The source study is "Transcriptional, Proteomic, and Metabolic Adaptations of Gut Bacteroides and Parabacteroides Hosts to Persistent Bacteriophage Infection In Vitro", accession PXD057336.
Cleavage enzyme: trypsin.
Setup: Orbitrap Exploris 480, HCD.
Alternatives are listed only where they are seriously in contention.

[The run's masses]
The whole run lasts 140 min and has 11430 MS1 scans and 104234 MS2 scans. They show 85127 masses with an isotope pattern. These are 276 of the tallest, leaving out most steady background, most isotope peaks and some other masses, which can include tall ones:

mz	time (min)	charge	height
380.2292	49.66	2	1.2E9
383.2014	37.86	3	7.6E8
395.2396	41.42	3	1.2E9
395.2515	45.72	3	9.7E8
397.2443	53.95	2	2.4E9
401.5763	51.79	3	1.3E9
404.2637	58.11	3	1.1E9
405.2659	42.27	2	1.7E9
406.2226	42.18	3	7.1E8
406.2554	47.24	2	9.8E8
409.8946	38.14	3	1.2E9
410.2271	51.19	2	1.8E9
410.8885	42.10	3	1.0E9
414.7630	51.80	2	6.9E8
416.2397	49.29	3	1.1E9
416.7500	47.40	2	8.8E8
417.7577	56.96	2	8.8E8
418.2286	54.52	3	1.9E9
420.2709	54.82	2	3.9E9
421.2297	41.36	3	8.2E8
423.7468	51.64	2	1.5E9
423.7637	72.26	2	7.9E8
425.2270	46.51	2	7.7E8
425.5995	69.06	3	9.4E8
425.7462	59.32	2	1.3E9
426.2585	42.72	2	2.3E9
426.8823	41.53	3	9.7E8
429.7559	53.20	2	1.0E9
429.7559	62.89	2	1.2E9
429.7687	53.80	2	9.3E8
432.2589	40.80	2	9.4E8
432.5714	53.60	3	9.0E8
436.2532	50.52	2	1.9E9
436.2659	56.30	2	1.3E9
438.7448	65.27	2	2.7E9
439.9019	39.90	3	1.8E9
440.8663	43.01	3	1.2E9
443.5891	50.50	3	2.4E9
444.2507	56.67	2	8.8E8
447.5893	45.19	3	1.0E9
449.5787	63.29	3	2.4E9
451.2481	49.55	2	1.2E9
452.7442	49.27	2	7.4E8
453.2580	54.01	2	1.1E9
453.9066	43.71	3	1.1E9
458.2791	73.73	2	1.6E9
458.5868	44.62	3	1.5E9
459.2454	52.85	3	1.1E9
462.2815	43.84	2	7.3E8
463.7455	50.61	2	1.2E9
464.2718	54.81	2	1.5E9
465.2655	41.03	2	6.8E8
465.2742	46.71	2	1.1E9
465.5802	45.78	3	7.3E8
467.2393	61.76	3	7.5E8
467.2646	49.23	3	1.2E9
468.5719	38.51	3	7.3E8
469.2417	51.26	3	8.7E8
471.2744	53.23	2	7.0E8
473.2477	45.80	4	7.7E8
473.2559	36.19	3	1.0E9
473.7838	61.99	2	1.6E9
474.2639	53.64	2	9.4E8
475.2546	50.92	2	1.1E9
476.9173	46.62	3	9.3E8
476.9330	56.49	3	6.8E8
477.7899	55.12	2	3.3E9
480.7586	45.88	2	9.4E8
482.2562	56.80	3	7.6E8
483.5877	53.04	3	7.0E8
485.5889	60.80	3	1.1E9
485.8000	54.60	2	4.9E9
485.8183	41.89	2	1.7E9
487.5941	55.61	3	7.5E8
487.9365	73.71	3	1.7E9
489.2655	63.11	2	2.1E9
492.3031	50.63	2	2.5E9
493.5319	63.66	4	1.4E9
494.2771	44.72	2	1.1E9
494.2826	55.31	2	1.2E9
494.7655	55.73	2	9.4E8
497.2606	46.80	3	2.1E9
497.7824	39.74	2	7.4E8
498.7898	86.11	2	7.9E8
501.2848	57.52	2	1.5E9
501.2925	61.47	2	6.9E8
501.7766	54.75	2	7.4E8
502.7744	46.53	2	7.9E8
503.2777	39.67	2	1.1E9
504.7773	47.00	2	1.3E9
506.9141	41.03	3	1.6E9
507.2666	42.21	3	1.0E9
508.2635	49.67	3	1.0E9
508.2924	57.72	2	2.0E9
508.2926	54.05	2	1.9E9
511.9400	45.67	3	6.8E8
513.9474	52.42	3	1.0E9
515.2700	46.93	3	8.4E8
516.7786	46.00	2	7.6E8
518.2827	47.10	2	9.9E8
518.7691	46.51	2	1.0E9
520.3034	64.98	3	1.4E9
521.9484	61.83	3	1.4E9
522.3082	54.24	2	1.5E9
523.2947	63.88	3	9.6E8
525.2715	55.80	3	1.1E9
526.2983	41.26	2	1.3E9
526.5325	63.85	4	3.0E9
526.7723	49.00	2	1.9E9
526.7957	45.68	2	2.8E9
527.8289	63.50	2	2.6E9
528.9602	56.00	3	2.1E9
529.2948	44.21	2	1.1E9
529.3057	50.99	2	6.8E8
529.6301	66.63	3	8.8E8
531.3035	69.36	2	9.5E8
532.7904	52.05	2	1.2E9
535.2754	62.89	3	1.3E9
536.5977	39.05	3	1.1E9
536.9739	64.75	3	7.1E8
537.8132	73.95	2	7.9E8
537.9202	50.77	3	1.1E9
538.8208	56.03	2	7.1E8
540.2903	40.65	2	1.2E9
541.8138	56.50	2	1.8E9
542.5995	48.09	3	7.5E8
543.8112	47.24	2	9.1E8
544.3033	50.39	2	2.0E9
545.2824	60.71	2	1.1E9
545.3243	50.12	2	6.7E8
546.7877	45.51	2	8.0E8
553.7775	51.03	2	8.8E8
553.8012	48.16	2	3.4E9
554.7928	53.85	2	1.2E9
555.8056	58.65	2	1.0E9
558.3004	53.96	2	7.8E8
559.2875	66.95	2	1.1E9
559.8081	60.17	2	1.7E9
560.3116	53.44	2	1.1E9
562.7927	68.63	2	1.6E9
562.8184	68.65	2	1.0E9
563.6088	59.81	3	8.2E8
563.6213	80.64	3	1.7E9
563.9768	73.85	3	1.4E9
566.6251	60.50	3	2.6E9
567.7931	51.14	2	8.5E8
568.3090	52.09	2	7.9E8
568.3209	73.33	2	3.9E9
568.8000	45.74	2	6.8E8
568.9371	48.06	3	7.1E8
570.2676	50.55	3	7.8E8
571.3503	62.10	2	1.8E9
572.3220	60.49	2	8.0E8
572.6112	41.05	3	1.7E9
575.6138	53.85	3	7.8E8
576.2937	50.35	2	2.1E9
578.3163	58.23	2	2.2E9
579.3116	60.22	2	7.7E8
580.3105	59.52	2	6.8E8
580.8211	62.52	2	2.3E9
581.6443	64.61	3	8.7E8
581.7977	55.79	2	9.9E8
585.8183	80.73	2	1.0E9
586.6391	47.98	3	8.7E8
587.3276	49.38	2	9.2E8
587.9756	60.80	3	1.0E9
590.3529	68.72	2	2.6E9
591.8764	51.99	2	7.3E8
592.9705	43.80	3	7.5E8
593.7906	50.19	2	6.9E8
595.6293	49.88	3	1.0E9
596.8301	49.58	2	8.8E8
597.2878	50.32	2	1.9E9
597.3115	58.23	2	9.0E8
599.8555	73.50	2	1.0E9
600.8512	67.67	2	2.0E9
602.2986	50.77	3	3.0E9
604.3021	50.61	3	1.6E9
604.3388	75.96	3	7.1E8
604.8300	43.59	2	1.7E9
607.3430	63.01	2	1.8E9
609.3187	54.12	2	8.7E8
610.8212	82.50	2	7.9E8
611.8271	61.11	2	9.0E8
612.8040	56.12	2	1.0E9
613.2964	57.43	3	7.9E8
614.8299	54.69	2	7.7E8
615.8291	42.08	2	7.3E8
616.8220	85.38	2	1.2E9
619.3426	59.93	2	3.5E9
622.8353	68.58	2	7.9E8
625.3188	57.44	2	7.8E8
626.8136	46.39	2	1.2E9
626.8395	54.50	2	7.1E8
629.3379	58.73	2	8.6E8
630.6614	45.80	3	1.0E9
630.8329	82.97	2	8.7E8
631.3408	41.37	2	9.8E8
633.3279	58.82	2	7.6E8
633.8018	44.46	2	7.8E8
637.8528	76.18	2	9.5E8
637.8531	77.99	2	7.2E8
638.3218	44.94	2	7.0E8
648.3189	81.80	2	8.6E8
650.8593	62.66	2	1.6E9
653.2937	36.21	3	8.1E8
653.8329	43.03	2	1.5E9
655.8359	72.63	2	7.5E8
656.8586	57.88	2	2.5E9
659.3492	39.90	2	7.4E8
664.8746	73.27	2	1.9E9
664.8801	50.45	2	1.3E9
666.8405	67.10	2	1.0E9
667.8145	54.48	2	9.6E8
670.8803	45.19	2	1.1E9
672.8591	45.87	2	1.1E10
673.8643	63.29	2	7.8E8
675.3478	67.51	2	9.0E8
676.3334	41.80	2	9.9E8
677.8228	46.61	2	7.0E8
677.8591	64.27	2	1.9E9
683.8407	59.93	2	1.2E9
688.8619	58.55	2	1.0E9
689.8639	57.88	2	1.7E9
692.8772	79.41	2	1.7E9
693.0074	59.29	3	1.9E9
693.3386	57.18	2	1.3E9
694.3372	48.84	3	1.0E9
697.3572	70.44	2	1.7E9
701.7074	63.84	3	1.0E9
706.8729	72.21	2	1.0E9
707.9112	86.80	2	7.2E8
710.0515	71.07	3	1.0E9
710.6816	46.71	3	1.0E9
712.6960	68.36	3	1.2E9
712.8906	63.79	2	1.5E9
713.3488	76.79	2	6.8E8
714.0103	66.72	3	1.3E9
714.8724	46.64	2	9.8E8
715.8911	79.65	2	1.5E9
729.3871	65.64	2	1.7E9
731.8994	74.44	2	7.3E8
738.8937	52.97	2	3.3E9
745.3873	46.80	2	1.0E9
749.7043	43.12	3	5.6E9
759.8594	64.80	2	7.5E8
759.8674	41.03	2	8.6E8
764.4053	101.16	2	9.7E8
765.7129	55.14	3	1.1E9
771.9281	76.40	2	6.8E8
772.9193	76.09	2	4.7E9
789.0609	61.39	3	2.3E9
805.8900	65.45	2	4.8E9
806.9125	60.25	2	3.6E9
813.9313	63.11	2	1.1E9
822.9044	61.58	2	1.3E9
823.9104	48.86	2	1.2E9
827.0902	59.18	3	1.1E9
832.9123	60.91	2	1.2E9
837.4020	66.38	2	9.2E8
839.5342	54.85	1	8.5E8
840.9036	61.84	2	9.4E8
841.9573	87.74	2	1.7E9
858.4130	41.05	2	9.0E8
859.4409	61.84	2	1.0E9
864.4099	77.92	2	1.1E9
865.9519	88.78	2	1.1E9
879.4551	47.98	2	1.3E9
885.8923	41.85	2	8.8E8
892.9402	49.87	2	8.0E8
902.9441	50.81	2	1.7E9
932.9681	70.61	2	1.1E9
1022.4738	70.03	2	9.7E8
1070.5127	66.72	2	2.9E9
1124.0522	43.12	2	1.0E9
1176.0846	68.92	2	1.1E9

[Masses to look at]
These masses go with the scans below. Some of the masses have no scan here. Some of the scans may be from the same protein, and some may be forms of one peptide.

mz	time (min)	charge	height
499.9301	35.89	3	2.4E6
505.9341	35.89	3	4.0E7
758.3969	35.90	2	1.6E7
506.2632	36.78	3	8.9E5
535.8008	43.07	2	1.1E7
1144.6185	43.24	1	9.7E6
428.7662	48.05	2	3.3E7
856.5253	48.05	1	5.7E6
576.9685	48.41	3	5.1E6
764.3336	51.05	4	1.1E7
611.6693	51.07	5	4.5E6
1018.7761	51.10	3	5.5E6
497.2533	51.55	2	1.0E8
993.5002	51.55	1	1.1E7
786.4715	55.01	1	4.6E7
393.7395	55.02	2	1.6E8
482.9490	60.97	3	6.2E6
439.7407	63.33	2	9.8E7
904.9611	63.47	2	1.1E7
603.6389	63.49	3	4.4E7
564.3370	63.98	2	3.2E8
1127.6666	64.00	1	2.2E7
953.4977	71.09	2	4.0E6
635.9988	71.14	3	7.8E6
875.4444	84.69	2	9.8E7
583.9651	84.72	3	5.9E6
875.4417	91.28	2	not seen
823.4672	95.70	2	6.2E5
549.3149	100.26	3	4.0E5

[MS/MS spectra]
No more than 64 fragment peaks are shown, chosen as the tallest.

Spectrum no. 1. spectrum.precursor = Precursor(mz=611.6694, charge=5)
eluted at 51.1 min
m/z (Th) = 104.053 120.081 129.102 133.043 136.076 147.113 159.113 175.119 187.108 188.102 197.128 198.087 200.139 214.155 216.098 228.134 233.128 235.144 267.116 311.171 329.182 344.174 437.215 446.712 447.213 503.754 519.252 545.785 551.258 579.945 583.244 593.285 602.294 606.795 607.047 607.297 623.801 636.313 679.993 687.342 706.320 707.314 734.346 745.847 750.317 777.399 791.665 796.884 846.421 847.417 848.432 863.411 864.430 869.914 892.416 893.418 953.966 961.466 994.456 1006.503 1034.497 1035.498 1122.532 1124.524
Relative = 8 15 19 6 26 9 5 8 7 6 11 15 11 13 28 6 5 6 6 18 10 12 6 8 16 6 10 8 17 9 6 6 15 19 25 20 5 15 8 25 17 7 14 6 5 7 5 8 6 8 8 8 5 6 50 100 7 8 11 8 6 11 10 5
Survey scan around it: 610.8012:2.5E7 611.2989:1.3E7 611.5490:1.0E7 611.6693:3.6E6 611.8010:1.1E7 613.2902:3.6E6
Ranked matches:
- KPLEATC(+57.02)C(+57.02)C(+57.02)GGHDTC(+57.02)EKDVATLNFDR	tentative, 60%
From: Methylmalonyl-CoA mutase small subunit (mutA, A0A3E4I5M0, Bacteroides intestinalis), if the peptide is right
Peak identities:
* 120.081 = imm(F)
* 133.043 = imm(C(cam))
* 175.119 = y1
* 437.215 = y3
* 551.258 = y4
* 734.346 = y12++

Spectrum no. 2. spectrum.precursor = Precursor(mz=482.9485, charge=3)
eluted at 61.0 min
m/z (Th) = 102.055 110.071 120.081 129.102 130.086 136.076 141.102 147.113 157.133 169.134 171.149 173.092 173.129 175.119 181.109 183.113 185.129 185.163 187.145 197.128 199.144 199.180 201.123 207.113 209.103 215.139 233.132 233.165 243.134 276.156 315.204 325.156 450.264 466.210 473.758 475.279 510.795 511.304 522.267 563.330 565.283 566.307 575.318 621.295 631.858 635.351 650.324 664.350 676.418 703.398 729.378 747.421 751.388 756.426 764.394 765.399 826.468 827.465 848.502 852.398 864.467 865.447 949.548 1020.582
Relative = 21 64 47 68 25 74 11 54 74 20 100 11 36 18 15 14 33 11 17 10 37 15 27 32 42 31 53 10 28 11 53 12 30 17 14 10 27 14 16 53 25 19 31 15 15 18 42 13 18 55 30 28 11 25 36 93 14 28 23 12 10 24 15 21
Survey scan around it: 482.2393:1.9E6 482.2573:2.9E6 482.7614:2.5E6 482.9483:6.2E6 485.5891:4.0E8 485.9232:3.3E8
Ranked matches:
- ALIEATTALPKYR	confident, 99%
From: Methylmalonyl-CoA mutase small subunit (mutA, A0A3E4I5M0, Bacteroides intestinalis)
Peak identities:
* 102.055 = imm(E)
* 136.076 = imm(Y)
* 157.133 = a2
* 175.119 = y1
* 185.129 = b2
* 475.279 = y8++
* 510.795 = y9++
* 563.330 = y4
* 566.307 = y10-H2O++
* 575.318 = y10++
* 631.858 = y11++
* 676.418 = y5
* 848.502 = y7
* 949.548 = y8
* 1020.582 = y9
Probable co-eluting peptide: VVTVVGMMK [z=2] - y1 147.113, b2 199.144, y5 565.283, y6 664.350, y7 765.399, y8 864.467

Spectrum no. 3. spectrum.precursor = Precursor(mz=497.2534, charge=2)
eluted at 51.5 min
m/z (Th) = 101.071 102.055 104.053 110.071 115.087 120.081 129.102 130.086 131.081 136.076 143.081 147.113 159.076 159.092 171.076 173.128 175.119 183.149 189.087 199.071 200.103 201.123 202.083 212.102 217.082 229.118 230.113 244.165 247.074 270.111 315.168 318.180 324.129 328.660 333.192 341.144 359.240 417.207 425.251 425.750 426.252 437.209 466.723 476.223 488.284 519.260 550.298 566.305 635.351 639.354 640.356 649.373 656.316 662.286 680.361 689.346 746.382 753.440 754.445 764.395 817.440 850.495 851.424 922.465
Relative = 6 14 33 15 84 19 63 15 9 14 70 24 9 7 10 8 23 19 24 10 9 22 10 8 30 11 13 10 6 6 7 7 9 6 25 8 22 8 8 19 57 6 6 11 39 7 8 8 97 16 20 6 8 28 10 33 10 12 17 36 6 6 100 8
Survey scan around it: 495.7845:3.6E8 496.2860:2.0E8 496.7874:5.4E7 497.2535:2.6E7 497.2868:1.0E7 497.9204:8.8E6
Ranked matches:
- AASEFEALR	confident, 99%
From: Methylmalonyl-CoA mutase small subunit (mutA, A0A3E4I5M0, Bacteroides intestinalis)
Peak identities:
* 102.055 = imm(E)
* 115.087 = a2
* 120.081 = imm(F)
* 131.081 = internal-AS-CO
* 143.081 = b2
* 159.076 = internal-AS
* 175.119 = y1
* 189.087 = internal-SE-CO
* 199.071 = internal-SE-H2O
* 212.102 = b3-H2O
* 217.082 = internal-SE
* 230.113 = b3
* 318.180 = y5++
* 341.144 = b4-H2O
* 359.240 = y3
* 417.207 = y7-H2O++
* 488.284 = y4
* 635.351 = y5
* 746.382 = y6-H2O
* 764.395 = y6
* 851.424 = y7
* 922.465 = y8

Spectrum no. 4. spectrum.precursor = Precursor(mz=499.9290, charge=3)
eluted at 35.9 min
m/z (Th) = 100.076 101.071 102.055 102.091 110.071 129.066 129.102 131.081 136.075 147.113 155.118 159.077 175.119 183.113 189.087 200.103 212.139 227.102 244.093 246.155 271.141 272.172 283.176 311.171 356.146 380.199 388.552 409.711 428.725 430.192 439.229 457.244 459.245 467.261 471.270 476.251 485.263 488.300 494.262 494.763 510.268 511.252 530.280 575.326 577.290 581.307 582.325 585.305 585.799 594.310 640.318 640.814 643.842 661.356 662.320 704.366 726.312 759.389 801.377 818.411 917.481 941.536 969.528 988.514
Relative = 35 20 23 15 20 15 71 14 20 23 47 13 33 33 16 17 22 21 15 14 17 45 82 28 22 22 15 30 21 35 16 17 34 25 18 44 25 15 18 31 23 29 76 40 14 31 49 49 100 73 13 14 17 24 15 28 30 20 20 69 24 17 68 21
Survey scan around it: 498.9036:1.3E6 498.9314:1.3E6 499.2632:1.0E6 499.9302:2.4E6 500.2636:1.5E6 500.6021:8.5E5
Ranked matches:
- AGT(-18.01)VQAAVNESNKAR	fairly confident, 90%
From: Methylmalonyl-CoA mutase small subunit (mutA, A0A3E4I5M0, Bacteroides intestinalis)
Peak identities:
* 101.071 = a2
* 102.055 = imm(E)
* 129.066 = b2
* 155.118 = internal-T(-18.01)V-CO
* 175.119 = y1
* 183.113 = internal-T(-18.01)V
* 200.103 = internal-QA
* 244.093 = internal-NE
* 246.155 = y2
* 271.141 = internal-QAA
* 283.176 = a4
* 311.171 = b4
* 409.711 = y7++
* 430.192 = internal-VNES
* 439.229 = b5
* 457.244 = y13+++
* 459.245 = y8++
* 471.270 = y4-NH3
* 476.251 = y14+++
* 488.300 = y4
* 494.262 = p-NH3+++
* 494.763 = y9++
* 510.268 = b6
* 530.280 = y10++
* 575.326 = y5
* 581.307 = b7
* 585.305 = y11-H2O++
* 585.799 = y11-NH3++
* 594.310 = y11++
* 643.842 = y12++
* 704.366 = y6
* 801.377 = y7-NH3
* 818.411 = y7
* 917.481 = y8
* 988.514 = y9

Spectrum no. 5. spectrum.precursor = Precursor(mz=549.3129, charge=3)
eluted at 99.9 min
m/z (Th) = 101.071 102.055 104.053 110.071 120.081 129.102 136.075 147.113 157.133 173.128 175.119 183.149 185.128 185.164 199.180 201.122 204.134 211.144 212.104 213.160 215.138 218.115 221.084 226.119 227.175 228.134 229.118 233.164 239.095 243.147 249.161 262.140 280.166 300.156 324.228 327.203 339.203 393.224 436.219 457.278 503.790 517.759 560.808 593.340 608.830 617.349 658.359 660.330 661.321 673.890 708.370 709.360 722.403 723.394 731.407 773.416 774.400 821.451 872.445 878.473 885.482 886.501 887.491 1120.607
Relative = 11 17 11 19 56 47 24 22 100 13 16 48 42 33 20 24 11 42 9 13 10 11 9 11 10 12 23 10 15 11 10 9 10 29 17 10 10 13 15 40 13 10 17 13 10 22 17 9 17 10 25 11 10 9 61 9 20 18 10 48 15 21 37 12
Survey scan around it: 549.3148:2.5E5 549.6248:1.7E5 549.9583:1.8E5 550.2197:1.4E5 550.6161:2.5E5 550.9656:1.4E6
Ranked matches:
- ALDILNKGIDSLAFR	confident, 99%
From: Methylmalonyl-CoA mutase small subunit (mutA, A0A3E4I5M0, Bacteroides intestinalis)
Peak identities:
* 120.081 = imm(F)
* 157.133 = a2
* 175.119 = y1
* 185.128 = b2
* 300.156 = b3
* 393.224 = y3
* 503.790 = y9++
* 560.808 = y10++
* 593.340 = y5
* 617.349 = y11++
* 673.890 = y12++
* 708.370 = y6
* 722.403 = y13-H2O++
* 731.407 = y13++
* 821.451 = y7
* 878.473 = y8
* 1120.607 = y10

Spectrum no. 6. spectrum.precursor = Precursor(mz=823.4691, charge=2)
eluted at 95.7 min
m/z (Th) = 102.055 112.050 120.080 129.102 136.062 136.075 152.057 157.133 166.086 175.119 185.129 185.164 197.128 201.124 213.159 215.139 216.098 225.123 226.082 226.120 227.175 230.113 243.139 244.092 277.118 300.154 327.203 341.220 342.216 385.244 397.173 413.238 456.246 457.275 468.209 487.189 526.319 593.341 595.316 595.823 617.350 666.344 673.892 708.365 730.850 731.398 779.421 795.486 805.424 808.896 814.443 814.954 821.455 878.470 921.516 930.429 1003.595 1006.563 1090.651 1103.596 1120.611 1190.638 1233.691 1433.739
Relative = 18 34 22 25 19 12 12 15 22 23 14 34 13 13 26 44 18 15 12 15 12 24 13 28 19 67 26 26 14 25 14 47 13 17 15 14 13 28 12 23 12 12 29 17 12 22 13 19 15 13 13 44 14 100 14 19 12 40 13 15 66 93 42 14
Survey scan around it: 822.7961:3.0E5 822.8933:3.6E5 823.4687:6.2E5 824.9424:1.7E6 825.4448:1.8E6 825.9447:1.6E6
Same neutral mass as scan 5, at another charge, but 4 min earlier. The peaks in common include that scan's y5, y6, y7, y8, y10, y11++, y12++ and y13++.
Ranked matches:
- ALDILNKGIDSLAFR	confident, 99%
From: Methylmalonyl-CoA mutase small subunit (mutA, A0A3E4I5M0, Bacteroides intestinalis)
Peak identities:
* 120.080 = imm(F)
* 157.133 = a2
* 175.119 = y1
* 185.129 = b2
* 201.124 = internal-SL
* 227.175 = internal-IL
* 300.154 = b3
* 341.220 = internal-ILN
* 385.244 = a4
* 413.238 = b4
* 456.246 = internal-DILN
* 526.319 = b5
* 593.341 = y5
* 617.350 = y11++
* 673.892 = y12++
* 708.365 = y6
* 731.398 = y13++
* 814.954 = p-NH3++
* 821.455 = y7
* 878.470 = y8
* 1006.563 = y9
* 1120.611 = y10
* 1233.691 = y11

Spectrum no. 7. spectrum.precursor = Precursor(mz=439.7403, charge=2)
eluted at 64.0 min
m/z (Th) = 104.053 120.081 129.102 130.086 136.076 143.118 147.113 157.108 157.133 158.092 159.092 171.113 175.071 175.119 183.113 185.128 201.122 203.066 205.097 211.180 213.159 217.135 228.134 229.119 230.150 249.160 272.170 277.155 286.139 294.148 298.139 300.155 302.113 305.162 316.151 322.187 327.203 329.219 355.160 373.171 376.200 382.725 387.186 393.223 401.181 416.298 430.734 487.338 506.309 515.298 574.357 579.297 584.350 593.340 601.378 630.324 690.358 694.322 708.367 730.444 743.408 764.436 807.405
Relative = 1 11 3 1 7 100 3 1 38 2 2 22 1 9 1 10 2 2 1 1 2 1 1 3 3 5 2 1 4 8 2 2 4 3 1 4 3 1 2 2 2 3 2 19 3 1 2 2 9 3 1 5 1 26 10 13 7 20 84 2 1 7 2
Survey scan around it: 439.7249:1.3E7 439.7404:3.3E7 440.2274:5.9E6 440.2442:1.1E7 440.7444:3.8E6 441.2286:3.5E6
Compared with scan 5, this peptide measures about 767.45 Da lighter. Shared peaks include that scan's y1, y3, y5 and y6.
Ranked matches:
- GIDSLAFR	confident, 99%
From: Methylmalonyl-CoA mutase small subunit (mutA, A0A3E4I5M0, Bacteroides intestinalis)
Peak identities:
* 120.081 = imm(F)
* 143.118 = a2
* 157.108 = y1-H2O
* 157.133 = internal-LA-CO
* 158.092 = y1-NH3
* 171.113 = b2
* 175.071 = internal-DS-CO
* 175.119 = y1
* 183.113 = internal-SL-H2O
* 185.128 = internal-LA
* 201.122 = internal-SL
* 203.066 = internal-DS
* 229.119 = internal-ID
* 286.139 = b3
* 298.139 = internal-IDS-H2O
* 305.162 = y2-NH3
* 316.151 = internal-IDS
* 322.187 = y2
* 355.160 = b4-H2O
* 373.171 = b4
* 376.200 = y3-NH3
* 387.186 = internal-DSLA
* 393.223 = y3
* 430.734 = p-H2O++
* 506.309 = y4
* 593.340 = y5
* 690.358 = y6-H2O
* 708.367 = y6

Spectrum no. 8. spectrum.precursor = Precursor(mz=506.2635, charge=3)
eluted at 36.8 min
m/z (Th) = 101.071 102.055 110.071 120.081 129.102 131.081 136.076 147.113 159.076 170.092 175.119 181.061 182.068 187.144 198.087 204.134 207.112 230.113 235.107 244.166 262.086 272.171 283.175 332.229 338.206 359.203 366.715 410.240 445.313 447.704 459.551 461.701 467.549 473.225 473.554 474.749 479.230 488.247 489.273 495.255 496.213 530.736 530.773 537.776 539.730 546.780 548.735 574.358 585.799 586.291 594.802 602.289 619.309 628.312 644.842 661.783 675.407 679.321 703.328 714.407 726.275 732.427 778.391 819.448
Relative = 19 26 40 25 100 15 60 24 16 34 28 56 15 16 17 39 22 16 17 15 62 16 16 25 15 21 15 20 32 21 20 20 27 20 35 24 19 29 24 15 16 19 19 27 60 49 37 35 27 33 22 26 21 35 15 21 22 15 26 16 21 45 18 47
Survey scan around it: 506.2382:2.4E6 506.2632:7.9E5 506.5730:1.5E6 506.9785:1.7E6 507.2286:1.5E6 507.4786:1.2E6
Ranked matches:
- AGTVQAAVNESN(+0.98)KAR	tentative, 50%
- AGTVQAAVN(+0.98)ESNKAR	doubtful, 10%
From: Methylmalonyl-CoA mutase small subunit (mutA, A0A3E4I5M0, Bacteroides intestinalis), if the peptide is right
Peak identities, assuming the first:
* 101.071 = a2
* 102.055 = imm(E)
* 175.119 = y1
* 230.113 = b3
* 495.255 = y9++
* 530.773 = y10++
* 585.799 = y11-H2O++
* 586.291 = y11-NH3++
* 594.802 = y11++

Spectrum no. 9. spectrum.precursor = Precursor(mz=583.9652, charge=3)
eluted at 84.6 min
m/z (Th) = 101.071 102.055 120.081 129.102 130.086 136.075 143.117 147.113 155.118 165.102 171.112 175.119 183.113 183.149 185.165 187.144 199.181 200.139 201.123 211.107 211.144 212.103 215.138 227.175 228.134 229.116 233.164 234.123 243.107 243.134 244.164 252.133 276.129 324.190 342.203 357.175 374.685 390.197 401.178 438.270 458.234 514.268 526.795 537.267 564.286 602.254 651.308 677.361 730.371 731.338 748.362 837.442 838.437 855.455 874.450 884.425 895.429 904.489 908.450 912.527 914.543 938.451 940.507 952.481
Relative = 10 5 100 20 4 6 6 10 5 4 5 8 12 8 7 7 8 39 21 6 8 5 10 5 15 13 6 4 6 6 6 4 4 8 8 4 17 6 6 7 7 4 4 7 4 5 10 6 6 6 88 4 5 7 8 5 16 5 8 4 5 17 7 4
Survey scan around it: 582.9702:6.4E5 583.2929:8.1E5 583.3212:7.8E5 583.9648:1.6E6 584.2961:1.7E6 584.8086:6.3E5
Ranked matches:
- EVLLGTNQFPNFNEK	confident, 99%
From: Methylmalonyl-CoA mutase small subunit (mutA, A0A3E4I5M0, Bacteroides intestinalis)
Peak identities:
* 101.071 = imm(Q)
* 102.055 = a1
* 120.081 = imm(F)
* 129.102 = y1-H2O
* 130.086 = y1-NH3
* 143.117 = internal-LG-CO
* 147.113 = y1
* 171.112 = internal-LG
* 199.181 = internal-LL-CO
* 201.123 = a2
* 211.107 = b2-H2O
* 212.103 = internal-PN
* 227.175 = internal-LL
* 229.116 = b2
* 243.107 = internal-NQ
* 324.190 = b3-H2O
* 342.203 = b3
* 374.685 = y6++
* 390.197 = y3
* 401.178 = internal-GTNQ
* 537.267 = y4
* 602.254 = internal-PNFNE
* 651.308 = y5
* 731.338 = y6-NH3
* 748.362 = y6
* 837.442 = b8-H2O
* 838.437 = b8-NH3
* 855.455 = b8
* 895.429 = y7

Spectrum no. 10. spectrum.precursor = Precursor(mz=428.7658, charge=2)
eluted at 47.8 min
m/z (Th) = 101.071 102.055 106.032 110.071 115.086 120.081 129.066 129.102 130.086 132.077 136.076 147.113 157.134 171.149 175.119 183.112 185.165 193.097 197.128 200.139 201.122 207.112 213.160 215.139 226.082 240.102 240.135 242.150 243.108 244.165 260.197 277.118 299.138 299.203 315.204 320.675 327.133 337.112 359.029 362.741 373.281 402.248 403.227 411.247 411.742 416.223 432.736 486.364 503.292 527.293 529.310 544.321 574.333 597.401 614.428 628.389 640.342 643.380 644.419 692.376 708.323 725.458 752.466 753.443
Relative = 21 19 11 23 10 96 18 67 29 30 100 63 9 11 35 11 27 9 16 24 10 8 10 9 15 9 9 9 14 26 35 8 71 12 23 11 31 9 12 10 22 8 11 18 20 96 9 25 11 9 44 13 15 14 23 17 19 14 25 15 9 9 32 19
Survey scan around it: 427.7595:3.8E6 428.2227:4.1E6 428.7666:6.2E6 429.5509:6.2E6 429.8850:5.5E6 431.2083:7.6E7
Ranked matches:
- NQQLLLK	confident, 99%
From: Methylmalonyl-CoA mutase small subunit (mutA, A0A3E4I5M0, Bacteroides intestinalis)
Peak identities:
* 101.071 = imm(Q)
* 129.102 = y1-H2O
* 130.086 = y1-NH3
* 147.113 = y1
* 226.082 = b2-NH3
* 243.108 = b2
* 260.197 = y2
* 299.203 = y5-NH3++
* 373.281 = y3
* 486.364 = y4
* 597.401 = y5-NH3
* 614.428 = y5
* 725.458 = y6-NH3

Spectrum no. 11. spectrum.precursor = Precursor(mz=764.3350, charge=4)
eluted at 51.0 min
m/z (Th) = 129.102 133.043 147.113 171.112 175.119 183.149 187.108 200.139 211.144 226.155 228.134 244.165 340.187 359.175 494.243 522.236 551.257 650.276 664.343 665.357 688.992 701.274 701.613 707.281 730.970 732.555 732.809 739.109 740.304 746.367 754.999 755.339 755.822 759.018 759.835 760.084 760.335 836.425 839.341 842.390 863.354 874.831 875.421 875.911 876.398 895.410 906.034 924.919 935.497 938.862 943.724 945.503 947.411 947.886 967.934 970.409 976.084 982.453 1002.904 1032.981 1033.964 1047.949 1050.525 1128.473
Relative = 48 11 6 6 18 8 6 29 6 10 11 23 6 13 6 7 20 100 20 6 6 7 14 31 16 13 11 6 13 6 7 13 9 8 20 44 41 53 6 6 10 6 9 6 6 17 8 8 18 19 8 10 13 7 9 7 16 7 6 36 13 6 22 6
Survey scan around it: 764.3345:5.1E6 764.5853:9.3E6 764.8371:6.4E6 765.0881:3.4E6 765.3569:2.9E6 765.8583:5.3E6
Ranked matches:
- KPLEATC(+57.02)C(+57.02)C(+57.02)GGHDTC(+57.02)EKDVATLNFDR	confident, 99%
From: Methylmalonyl-CoA mutase small subunit (mutA, A0A3E4I5M0, Bacteroides intestinalis)
Peak identities:
* 133.043 = imm(C(cam))
* 175.119 = y1
* 226.155 = b2
* 340.187 = internal-PLE
* 551.257 = y4
* 664.343 = y5
* 707.281 = b18+++
* 740.304 = b19+++
* 759.835 = p-H2O++++
* 760.084 = p-NH3++++
* 760.335 = p-NH3++++ M+1
* 836.425 = y7
* 839.341 = y21+++
* 842.390 = y14++
* 906.034 = y23+++
* 935.497 = y8
* 938.862 = b16++
* 943.724 = y24+++
* 967.934 = y17++
* 976.084 = y25+++
* 1002.904 = b17++
* 1047.949 = y18++
* 1050.525 = y9

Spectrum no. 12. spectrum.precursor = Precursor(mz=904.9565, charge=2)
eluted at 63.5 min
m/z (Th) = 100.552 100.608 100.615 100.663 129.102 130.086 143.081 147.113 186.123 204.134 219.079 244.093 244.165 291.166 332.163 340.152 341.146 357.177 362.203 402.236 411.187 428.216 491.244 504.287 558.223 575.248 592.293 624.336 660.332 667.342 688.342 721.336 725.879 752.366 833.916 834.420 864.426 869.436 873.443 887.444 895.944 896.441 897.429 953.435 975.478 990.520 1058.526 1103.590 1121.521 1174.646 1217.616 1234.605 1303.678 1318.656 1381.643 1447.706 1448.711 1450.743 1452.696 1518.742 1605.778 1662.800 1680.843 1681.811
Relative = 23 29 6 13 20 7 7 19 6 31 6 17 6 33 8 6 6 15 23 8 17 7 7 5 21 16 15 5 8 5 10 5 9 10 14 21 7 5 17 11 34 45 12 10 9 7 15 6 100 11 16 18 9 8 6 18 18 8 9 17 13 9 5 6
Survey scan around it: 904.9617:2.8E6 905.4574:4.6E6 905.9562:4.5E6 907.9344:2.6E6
Against scan 3, the neutral mass is about 815.41 Da heavier. The peaks in common include that scan's b2. Shifted by that mass, divided by the ion's charge: that scan's y1 to 990.520 (y9 here), y3 to 1174.646 (y11 here), y4 to 1303.678 (y12 here), y5 to 1450.743 (y13 here), y5++ to 725.879 (y13++ here).
Ranked matches:
- AASEFEALRLETEASGK	confident, 99%
From: Methylmalonyl-CoA mutase small subunit (mutA, A0A3E4I5M0, Bacteroides intestinalis)
Peak identities:
* 129.102 = y1-H2O
* 130.086 = y1-NH3
* 143.081 = b2
* 147.113 = y1
* 186.123 = y2-H2O
* 204.134 = y2
* 291.166 = y3
* 341.146 = b4-H2O
* 362.203 = y4
* 491.244 = y5
* 592.293 = y6
* 721.336 = y7
* 725.879 = y13++
* 833.916 = y15++
* 834.420 = y8
* 869.436 = y16++
* 895.944 = p-H2O++
* 896.441 = p-NH3++
* 990.520 = y9
* 1174.646 = y11
* 1217.616 = b11
* 1303.678 = y12
* 1318.656 = b12
* 1447.706 = b13
* 1448.711 = b13 M+1
* 1450.743 = y13
* 1518.742 = b14
* 1605.778 = b15
* 1662.800 = b16
Probable co-eluting peptide: QDIAM(+15.99)LPAGNDYSQAAK [z=2] - b2 244.093, b3 357.177, b4 428.216, b5 575.248, y6 667.342, y9 953.435, y11 1121.521, y12 1234.605, y13 1381.643

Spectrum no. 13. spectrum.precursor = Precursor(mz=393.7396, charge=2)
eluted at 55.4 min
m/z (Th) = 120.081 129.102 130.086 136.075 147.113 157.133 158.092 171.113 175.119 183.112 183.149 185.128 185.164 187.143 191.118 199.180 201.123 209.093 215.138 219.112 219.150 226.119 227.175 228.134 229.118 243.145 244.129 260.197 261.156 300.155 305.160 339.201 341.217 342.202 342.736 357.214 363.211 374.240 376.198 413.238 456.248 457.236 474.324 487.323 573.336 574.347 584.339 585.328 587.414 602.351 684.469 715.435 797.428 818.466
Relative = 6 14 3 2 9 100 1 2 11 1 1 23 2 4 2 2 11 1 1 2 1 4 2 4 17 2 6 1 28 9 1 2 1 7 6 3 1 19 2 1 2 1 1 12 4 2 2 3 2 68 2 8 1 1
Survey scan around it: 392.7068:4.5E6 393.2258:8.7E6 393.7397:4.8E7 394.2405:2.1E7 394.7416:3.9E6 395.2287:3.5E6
Relative to scan 5, the neutral mass is about 859.45 Da lighter. The peaks in common include scan 5's b2 and b3. Moved by the same mass: that scan's y10 to 261.156 (y2 here).
Ranked matches:
- ALDILNK	confident, 98%
From: Methylmalonyl-CoA mutase small subunit (mutA, A0A3E4I5M0, Bacteroides intestinalis)
Peak identities:
* 129.102 = y1-H2O
* 130.086 = y1-NH3
* 147.113 = y1
* 157.133 = a2
* 185.128 = b2
* 199.180 = internal-IL-CO
* 201.123 = internal-LD-CO
* 227.175 = internal-IL
* 228.134 = internal-LN
* 229.118 = internal-LD
* 243.145 = y2-H2O
* 244.129 = y2-NH3
* 261.156 = y2
* 300.155 = b3
* 341.217 = internal-ILN
* 342.202 = internal-LDI
* 357.214 = y3-NH3
* 374.240 = y3
* 413.238 = b4
* 456.248 = internal-DILN
* 487.323 = y4
* 584.339 = y5-H2O
* 585.328 = y5-NH3
* 602.351 = y5
* 715.435 = y6

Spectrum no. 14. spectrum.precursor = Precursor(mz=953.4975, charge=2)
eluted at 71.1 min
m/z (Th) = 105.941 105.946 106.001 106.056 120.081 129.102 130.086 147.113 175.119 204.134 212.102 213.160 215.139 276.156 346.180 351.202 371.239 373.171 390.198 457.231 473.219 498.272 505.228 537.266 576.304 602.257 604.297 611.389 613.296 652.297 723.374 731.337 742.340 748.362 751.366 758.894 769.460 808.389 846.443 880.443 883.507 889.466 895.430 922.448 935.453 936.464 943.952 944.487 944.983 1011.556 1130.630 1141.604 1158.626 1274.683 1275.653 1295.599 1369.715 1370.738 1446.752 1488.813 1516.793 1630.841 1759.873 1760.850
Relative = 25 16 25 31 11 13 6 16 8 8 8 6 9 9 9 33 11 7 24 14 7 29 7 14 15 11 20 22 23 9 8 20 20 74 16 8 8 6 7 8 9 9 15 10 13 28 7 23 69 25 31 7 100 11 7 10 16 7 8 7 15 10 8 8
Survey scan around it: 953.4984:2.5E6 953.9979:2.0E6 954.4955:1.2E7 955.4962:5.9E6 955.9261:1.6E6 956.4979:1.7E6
Relative to scan 9, this peptide measures about 156.11 Da heavier. Shared peaks include scan 9's y1, y3, y4, y6 and y7. Moved by the same mass: scan 9's b8 to 1011.556 (b9 here).
Ranked matches:
- REVLLGTNQFPNFNEK	confident, 99%
From: Methylmalonyl-CoA mutase small subunit (mutA, A0A3E4I5M0, Bacteroides intestinalis)
Peak identities:
* 120.081 = imm(F)
* 129.102 = y1-H2O
* 130.086 = y1-NH3
* 147.113 = y1
* 212.102 = internal-PN
* 213.160 = internal-VL
* 276.156 = y2
* 373.171 = y3-NH3
* 390.198 = y3
* 537.266 = y4
* 602.257 = internal-PNFNE
* 611.389 = b5
* 731.337 = y6-NH3
* 748.362 = y6
* 758.894 = b13++
* 769.460 = b7
* 880.443 = b15++
* 883.507 = b8
* 895.430 = y7
* 944.487 = p-H2O++
* 944.983 = p-NH3++
* 1011.556 = b9
* 1130.630 = a10
* 1141.604 = b10-NH3
* 1158.626 = b10
* 1295.599 = y11
* 1369.715 = b12
* 1516.793 = b13
* 1630.841 = b14
* 1759.873 = b15

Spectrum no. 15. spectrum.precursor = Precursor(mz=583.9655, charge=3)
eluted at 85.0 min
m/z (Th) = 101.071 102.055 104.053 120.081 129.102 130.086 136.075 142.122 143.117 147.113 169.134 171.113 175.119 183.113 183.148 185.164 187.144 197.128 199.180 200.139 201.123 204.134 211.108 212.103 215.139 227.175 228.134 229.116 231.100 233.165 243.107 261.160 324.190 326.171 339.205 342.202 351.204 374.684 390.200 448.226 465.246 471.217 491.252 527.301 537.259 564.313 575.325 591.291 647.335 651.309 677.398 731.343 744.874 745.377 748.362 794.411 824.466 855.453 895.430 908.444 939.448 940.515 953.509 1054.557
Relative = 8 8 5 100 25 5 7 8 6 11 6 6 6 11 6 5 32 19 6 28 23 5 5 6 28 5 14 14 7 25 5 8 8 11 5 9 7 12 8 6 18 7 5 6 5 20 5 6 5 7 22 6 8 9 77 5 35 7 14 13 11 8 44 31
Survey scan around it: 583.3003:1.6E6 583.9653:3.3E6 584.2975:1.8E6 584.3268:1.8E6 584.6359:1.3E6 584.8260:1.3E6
The same precursor as scan 9 and at about the same time. Shared peaks include that scan's b3, b8, y1, y3, y5, y6, y6++ and y7.
Ranked matches:
- EVLLGTNQFPNFNEK	confident, 99%
From: Methylmalonyl-CoA mutase small subunit (mutA, A0A3E4I5M0, Bacteroides intestinalis)
Peak identities:
* 101.071 = imm(Q)
* 102.055 = a1
* 120.081 = imm(F)
* 129.102 = y1-H2O
* 130.086 = y1-NH3
* 147.113 = y1
* 201.123 = a2
* 211.108 = b2-H2O
* 229.116 = b2
* 324.190 = b3-H2O
* 342.202 = b3
* 374.684 = y6++
* 390.200 = y3
* 651.309 = y5
* 748.362 = y6
* 855.453 = b8
* 895.430 = y7
Probable co-eluting peptide: ITEFLVNFGK [z=2] - y2 204.134, b2 215.139, y3 351.204, y4 465.246, b4 491.252, y5 564.313, y6 677.398, y7 824.466, y8 953.509, y9 1054.557

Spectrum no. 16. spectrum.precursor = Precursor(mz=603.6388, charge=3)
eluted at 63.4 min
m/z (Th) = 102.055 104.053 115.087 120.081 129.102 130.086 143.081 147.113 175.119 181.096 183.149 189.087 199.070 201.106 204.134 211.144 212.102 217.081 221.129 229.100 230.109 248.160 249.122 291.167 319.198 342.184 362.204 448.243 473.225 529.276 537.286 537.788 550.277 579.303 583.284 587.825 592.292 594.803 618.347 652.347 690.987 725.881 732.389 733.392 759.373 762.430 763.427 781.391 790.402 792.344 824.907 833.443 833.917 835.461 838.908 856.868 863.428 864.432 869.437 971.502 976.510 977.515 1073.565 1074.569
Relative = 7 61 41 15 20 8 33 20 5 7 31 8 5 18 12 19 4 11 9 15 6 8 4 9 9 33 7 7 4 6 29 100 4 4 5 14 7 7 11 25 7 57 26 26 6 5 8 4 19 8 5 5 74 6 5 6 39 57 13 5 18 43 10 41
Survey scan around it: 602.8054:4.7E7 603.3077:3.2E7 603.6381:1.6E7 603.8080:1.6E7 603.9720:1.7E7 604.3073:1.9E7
Same neutral mass as scan 12, at another charge and at about the same time. Recurring here: scan 12's y1, y2, y3, y4, y6, y13++, y15++ and y16++.
Ranked matches:
- AASEFEALRLETEASGK	confident, 99%
From: Methylmalonyl-CoA mutase small subunit (mutA, A0A3E4I5M0, Bacteroides intestinalis)
Peak identities:
* 102.055 = imm(E)
* 115.087 = a2
* 120.081 = imm(F)
* 129.102 = y1-H2O
* 130.086 = y1-NH3
* 143.081 = b2
* 147.113 = y1
* 204.134 = y2
* 212.102 = b3-H2O
* 291.167 = y3
* 362.204 = y4
* 587.825 = y11++
* 592.292 = y6
* 652.347 = y12++
* 725.881 = y13++
* 781.391 = y14-H2O++
* 790.402 = y14++
* 824.907 = y15-H2O++
* 833.917 = y15++
* 869.437 = y16++
Probable co-eluting peptide: MPIMNGLEATK [z=2] - b2 229.100, y2 248.160, y3 319.198, b3 342.184, y4 448.243, b4 473.225, y6 618.347, y7 732.389, y8 863.428, y9 976.510, y10 1073.565

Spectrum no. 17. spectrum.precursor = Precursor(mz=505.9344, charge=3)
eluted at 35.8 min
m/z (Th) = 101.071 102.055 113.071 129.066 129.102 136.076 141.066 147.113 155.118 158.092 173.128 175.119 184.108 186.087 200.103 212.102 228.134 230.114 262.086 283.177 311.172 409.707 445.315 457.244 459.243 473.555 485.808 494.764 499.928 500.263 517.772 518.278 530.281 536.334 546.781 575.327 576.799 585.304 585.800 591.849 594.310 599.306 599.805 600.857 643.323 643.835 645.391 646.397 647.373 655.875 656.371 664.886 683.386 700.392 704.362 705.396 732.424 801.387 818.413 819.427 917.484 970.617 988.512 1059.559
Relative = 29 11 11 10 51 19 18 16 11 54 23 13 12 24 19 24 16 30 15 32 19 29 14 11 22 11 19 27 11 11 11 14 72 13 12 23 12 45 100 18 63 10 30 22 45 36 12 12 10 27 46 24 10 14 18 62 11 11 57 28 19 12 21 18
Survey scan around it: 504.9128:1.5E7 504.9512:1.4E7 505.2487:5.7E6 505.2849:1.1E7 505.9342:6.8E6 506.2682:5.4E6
Compared with scan 4, this peptide measures about 18.02 Da heavier. Shared peaks include that scan's y7++, y8, y8++, y9, y9++, y10++, y11++ and y12++. Shifted by that mass: scan 4's b5 to 457.244.
Ranked matches:
- AGTVQAAVNESNKAR	confident, 99%
From: Methylmalonyl-CoA mutase small subunit (mutA, A0A3E4I5M0, Bacteroides intestinalis)
Peak identities:
* 101.071 = a2
* 102.055 = imm(E)
* 129.066 = b2
* 158.092 = y1-NH3
* 175.119 = y1
* 200.103 = internal-QA
* 212.102 = b3-H2O
* 228.134 = internal-VQ
* 230.114 = b3
* 311.172 = b4-H2O
* 409.707 = y7++
* 457.244 = b5
* 459.243 = y8++
* 494.764 = y9++
* 499.928 = p-H2O+++
* 500.263 = p-NH3+++
* 530.281 = y10++
* 575.327 = y5
* 585.304 = y11-H2O++
* 585.800 = y11-NH3++
* 594.310 = y11++
* 599.306 = b7
* 643.835 = y12++
* 704.362 = y6
* 801.387 = y7-NH3
* 818.413 = y7
* 917.484 = y8
* 988.512 = y9
* 1059.559 = y10

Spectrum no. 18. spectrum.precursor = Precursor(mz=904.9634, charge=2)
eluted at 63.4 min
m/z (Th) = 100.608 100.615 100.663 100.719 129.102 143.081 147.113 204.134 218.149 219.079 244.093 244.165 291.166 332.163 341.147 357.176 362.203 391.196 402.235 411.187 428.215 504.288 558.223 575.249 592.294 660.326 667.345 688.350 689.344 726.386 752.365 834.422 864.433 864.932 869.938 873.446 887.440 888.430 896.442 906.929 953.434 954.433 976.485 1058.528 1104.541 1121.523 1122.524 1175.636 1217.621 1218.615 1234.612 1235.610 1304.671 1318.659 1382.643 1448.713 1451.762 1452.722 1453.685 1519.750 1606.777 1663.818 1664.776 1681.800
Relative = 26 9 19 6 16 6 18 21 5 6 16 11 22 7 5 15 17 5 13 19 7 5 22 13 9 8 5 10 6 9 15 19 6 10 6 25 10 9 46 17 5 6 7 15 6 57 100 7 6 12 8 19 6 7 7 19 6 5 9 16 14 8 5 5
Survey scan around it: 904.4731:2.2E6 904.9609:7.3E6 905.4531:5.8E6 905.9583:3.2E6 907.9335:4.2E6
The same precursor as scan 12 and at about the same time. Recurring here: scan 12's b11, b12, y1, y2, y3, y4, y6 and y8.
Ranked matches:
- AASEFEALRLETEASGK	fairly confident, 90%
From: Methylmalonyl-CoA mutase small subunit (mutA, A0A3E4I5M0, Bacteroides intestinalis)
Peak identities:
* 129.102 = y1-H2O
* 143.081 = b2
* 147.113 = y1
* 204.134 = y2
* 291.166 = y3
* 341.147 = b4-H2O
* 362.203 = y4
* 592.294 = y6
* 834.422 = y8
* 896.442 = p-NH3++
* 1217.621 = b11
* 1318.659 = b12
Probable co-eluting peptide: QDIAM(+15.99)LPAGNDYSQAAK [z=2] - y2 218.149, b2 244.093, b3 357.176, b4 428.215, b5 575.249, y6 667.345, y9 953.434, y11 1121.523, y12 1234.612

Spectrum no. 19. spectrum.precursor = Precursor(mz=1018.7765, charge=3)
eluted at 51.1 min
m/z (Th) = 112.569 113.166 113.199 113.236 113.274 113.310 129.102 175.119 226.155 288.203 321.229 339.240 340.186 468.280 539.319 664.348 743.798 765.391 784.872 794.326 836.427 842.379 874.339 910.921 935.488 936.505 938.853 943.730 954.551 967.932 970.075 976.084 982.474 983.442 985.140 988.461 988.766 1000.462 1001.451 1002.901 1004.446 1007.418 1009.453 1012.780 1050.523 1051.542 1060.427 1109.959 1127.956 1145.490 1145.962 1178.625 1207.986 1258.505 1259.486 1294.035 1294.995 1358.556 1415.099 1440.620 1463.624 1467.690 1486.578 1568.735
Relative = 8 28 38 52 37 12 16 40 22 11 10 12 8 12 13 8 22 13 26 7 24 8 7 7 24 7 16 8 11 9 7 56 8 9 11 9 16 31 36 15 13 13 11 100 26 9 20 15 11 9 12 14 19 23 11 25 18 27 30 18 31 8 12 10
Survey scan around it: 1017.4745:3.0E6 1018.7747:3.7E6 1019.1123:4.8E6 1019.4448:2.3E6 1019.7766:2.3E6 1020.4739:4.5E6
Same neutral mass as scan 11, at another charge and at about the same time. The peaks in common include that scan's y5, y7, y8, y9, y14++, y17++, y24+++ and y25+++.
Ranked matches:
- KPLEATC(+57.02)C(+57.02)C(+57.02)GGHDTC(+57.02)EKDVATLNFDR	confident, 99%
From: Methylmalonyl-CoA mutase small subunit (mutA, A0A3E4I5M0, Bacteroides intestinalis)
Peak identities:
* 175.119 = y1
* 226.155 = b2
* 321.229 = b3-H2O
* 339.240 = b3
* 340.186 = internal-PLE
* 468.280 = b4
* 539.319 = b5
* 664.348 = y5
* 743.798 = b13++
* 765.391 = y6
* 784.872 = y13++
* 794.326 = b14++
* 836.427 = y7
* 842.379 = y14++
* 874.339 = b15++
* 910.921 = y15++
* 935.488 = y8
* 938.853 = b16++
* 943.730 = y24+++
* 967.932 = y17++
* 976.084 = y25+++
* 1002.901 = b17++
* 1012.780 = p-H2O+++
* 1050.523 = y9
* 1060.427 = b18++
* 1109.959 = b19++
* 1127.956 = y19++
* 1145.490 = b20++
* 1178.625 = y10
* 1207.986 = y20++
* 1258.505 = y21++
* 1294.035 = y22++
* 1358.556 = y23++
* 1415.099 = y24++
* 1440.620 = b25++
* 1463.624 = y25++
* 1467.690 = y12
* 1486.578 = b13
* 1568.735 = y13

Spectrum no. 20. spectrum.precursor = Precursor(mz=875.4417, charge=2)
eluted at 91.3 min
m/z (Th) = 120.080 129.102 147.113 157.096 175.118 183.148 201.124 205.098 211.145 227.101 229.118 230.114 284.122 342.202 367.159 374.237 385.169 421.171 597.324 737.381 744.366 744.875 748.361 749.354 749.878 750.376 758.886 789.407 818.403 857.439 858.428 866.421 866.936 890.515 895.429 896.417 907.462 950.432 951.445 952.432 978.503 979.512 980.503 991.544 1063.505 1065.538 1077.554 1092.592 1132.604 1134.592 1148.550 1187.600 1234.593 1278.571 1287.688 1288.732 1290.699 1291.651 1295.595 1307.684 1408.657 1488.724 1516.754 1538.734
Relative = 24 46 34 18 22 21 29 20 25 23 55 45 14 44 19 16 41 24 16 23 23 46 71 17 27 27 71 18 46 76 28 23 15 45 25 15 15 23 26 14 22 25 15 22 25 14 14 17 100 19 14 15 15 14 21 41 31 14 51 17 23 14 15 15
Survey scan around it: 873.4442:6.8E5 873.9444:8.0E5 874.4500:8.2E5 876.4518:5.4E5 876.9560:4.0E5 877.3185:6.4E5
The same neutral mass as scan 9, at another charge, but 7 min later. The peaks in common include scan 9's b2, b3, y1, y6 and y7.
Ranked matches:
- EVLLGTNQFPNFNEK	fairly confident, 90%
From: Methylmalonyl-CoA mutase small subunit (mutA, A0A3E4I5M0, Bacteroides intestinalis)
Peak identities:
* 120.080 = imm(F)
* 129.102 = y1-H2O
* 147.113 = y1
* 201.124 = a2
* 229.118 = b2
* 342.202 = b3
* 748.361 = y6
* 866.936 = p-NH3++
* 895.429 = y7
* 1278.571 = y11-NH3
* 1295.595 = y11

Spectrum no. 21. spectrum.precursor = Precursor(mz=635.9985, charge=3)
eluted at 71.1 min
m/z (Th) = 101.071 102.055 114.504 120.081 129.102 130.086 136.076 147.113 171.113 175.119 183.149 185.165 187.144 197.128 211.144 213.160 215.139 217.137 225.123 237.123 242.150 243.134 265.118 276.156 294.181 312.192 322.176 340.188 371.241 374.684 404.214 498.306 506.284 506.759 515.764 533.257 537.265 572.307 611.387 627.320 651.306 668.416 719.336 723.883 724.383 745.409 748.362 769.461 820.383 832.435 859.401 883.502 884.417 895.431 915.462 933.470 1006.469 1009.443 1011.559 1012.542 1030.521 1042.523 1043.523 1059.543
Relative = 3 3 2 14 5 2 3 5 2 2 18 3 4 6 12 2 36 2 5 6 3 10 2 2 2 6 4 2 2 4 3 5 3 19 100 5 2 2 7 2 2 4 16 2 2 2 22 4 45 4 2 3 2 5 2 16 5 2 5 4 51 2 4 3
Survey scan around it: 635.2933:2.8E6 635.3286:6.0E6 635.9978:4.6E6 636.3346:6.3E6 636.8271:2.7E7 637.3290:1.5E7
Same neutral mass as scan 14, at another charge and at about the same time. Shared peaks include that scan's b7, b8, b9, y1, y2, y4, y6 and y7.
Ranked matches:
- REVLLGTNQFPNFNEK	confident, 99%
From: Methylmalonyl-CoA mutase small subunit (mutA, A0A3E4I5M0, Bacteroides intestinalis)
Peak identities:
* 101.071 = imm(Q)
* 102.055 = imm(E)
* 120.081 = imm(F)
* 129.102 = y1-H2O
* 130.086 = y1-NH3
* 147.113 = y1
* 276.156 = y2
* 374.684 = y6++
* 498.306 = b4
* 506.284 = b9++
* 537.265 = y4
* 611.387 = b5
* 651.306 = y5
* 668.416 = b6
* 748.362 = y6
* 769.461 = b7
* 883.502 = b8
* 895.431 = y7
* 1006.469 = y8-NH3
* 1011.559 = b9
Probable co-eluting peptide: ELPLTWEQEK [z=2] - b2 243.134, b3 340.188, y3 404.214, y4 533.257, y5 719.336, y6 820.383, y7 933.470, y8 1030.521

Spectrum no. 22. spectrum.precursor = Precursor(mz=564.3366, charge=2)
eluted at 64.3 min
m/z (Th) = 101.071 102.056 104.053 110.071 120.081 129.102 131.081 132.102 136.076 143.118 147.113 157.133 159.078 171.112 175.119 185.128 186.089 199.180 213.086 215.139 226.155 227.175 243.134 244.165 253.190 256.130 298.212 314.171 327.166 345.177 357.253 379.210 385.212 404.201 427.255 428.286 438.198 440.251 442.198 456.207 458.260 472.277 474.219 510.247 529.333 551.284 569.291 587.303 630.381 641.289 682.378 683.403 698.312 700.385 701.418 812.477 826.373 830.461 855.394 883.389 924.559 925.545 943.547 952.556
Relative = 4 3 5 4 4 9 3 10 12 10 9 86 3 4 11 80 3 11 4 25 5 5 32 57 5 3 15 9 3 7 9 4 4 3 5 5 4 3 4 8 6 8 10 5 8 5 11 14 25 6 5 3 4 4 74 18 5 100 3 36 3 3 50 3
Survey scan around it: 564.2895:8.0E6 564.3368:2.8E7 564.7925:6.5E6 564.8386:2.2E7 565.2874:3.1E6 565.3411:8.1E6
Compared with scan 2, the neutral mass is about 319.17 Da lighter. The peaks in common include scan 2's b2. Moved by the same mass: that scan's y4 to 244.165 (y2 here), y5 to 357.253 (y3 here), y7 to 529.333 (y5 here), y8 to 630.381 (y6 here), y9 to 701.418 (y7 here).
Ranked matches:
- ALIEATTALPK	confident, 99%
From: Methylmalonyl-CoA mutase small subunit (mutA, A0A3E4I5M0, Bacteroides intestinalis)
Peak identities:
* 102.056 = imm(E)
* 129.102 = y1-H2O
* 147.113 = y1
* 157.133 = a2
* 185.128 = b2
* 199.180 = internal-LI-CO
* 215.139 = internal-IE-CO
* 226.155 = y2-H2O
* 227.175 = internal-LI
* 243.134 = internal-IE
* 244.165 = y2
* 298.212 = b3
* 314.171 = internal-IEA
* 345.177 = internal-ATTA
* 357.253 = y3
* 427.255 = b4
* 428.286 = y4
* 472.277 = y9++
* 529.333 = y5
* 630.381 = y6
* 682.378 = b7-H2O
* 683.403 = y7-H2O
* 700.385 = b7
* 701.418 = y7
* 830.461 = y8
* 943.547 = y9
Probable co-eluting peptide: VAHAMMGQGII [z=2] - y1 132.102, b2 171.112, b4 379.210, b5 510.247, b6 641.289, b7 698.312, b8 826.373, b9 883.389

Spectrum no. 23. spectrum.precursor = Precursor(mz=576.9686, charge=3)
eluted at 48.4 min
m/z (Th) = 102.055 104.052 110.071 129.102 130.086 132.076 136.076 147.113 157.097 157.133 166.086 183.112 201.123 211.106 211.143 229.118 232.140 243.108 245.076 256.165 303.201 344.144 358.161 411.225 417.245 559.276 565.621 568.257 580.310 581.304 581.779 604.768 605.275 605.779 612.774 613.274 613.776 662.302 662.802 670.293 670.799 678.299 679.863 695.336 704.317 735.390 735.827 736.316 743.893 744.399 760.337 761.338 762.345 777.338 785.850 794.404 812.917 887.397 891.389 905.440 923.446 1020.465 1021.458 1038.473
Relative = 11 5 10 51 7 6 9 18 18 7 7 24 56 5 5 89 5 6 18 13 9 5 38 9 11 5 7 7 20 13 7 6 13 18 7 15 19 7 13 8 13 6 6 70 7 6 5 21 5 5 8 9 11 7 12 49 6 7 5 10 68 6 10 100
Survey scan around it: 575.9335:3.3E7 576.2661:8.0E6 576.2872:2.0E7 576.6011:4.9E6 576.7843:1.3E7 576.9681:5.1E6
Ranked matches:
- NQQLLLKEESHFDK	fairly confident, 90%
From: Methylmalonyl-CoA mutase small subunit (mutA, A0A3E4I5M0, Bacteroides intestinalis)
Peak identities:
* 102.055 = imm(E)
* 110.071 = imm(H)
* 129.102 = y1-H2O
* 130.086 = y1-NH3
* 147.113 = y1
* 243.108 = b2
* 580.310 = b5-NH3
* 679.863 = y11++
* 735.390 = y12-NH3++
* 743.893 = y12++
* 744.399 = y12++ M+1
* 762.345 = y6
* 891.389 = y7
Probable co-eluting peptide: IDEVDYNGVK [z=2] - b2 229.118, y3 303.201, b3 358.161, y4 417.245, y6 695.336, y7 794.404, y8 923.446, y9 1038.473

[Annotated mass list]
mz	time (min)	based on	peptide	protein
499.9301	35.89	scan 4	AGT(-18.01)VQAAVNESNKAR	mutA
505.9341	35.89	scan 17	AGTVQAAVNESNKAR	mutA
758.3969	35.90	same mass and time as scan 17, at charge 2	AGTVQAAVNESNKAR	mutA
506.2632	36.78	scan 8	AGTVQAAVNESN(+0.98)KAR (only a guess)	mutA, if the peptide is right
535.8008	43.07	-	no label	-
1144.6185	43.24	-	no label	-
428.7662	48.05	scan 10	NQQLLLK	mutA
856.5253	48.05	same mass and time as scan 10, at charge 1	NQQLLLK	mutA
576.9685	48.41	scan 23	NQQLLLKEESHFDK	mutA
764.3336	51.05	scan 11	KPLEATC(+57.02)C(+57.02)C(+57.02)GGHDTC(+57.02)EKDVATLNFDR	mutA
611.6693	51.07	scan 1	KPLEATC(+57.02)C(+57.02)C(+57.02)GGHDTC(+57.02)EKDVATLNFDR (uncertain)	mutA, if the peptide is right
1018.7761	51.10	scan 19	KPLEATC(+57.02)C(+57.02)C(+57.02)GGHDTC(+57.02)EKDVATLNFDR	mutA
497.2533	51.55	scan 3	AASEFEALR	mutA
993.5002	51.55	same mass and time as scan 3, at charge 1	AASEFEALR	mutA
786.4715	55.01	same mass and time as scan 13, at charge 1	ALDILNK	mutA
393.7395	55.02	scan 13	ALDILNK	mutA
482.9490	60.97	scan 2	ALIEATTALPKYR	mutA
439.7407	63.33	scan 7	GIDSLAFR	mutA
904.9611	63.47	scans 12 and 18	AASEFEALRLETEASGK	mutA
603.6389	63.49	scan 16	AASEFEALRLETEASGK	mutA
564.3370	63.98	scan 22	ALIEATTALPK	mutA
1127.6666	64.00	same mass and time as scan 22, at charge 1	ALIEATTALPK	mutA
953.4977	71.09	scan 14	REVLLGTNQFPNFNEK	mutA
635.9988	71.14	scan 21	REVLLGTNQFPNFNEK	mutA
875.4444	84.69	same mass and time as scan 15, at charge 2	EVLLGTNQFPNFNEK	mutA
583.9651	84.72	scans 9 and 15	EVLLGTNQFPNFNEK	mutA
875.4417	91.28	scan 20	EVLLGTNQFPNFNEK	mutA
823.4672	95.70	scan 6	ALDILNKGIDSLAFR	mutA
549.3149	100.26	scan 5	ALDILNKGIDSLAFR	mutA

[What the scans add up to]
- Scans 2, 3, 4, 5, 6, 7, 9, 10, 11, 12, 13, 14, 15, 16, 17, 18, 19, 20, 21, 22 and 23: 13 peptides of Methylmalonyl-CoA mutase small subunit (mutA, A0A3E4I5M0, Bacteroides intestinalis). These scans cover residues 100-114, 197-209, 358-371, 412-426, 434-449 and 454-496 of its 619 residues. Scans 1 and 8 may belong here too.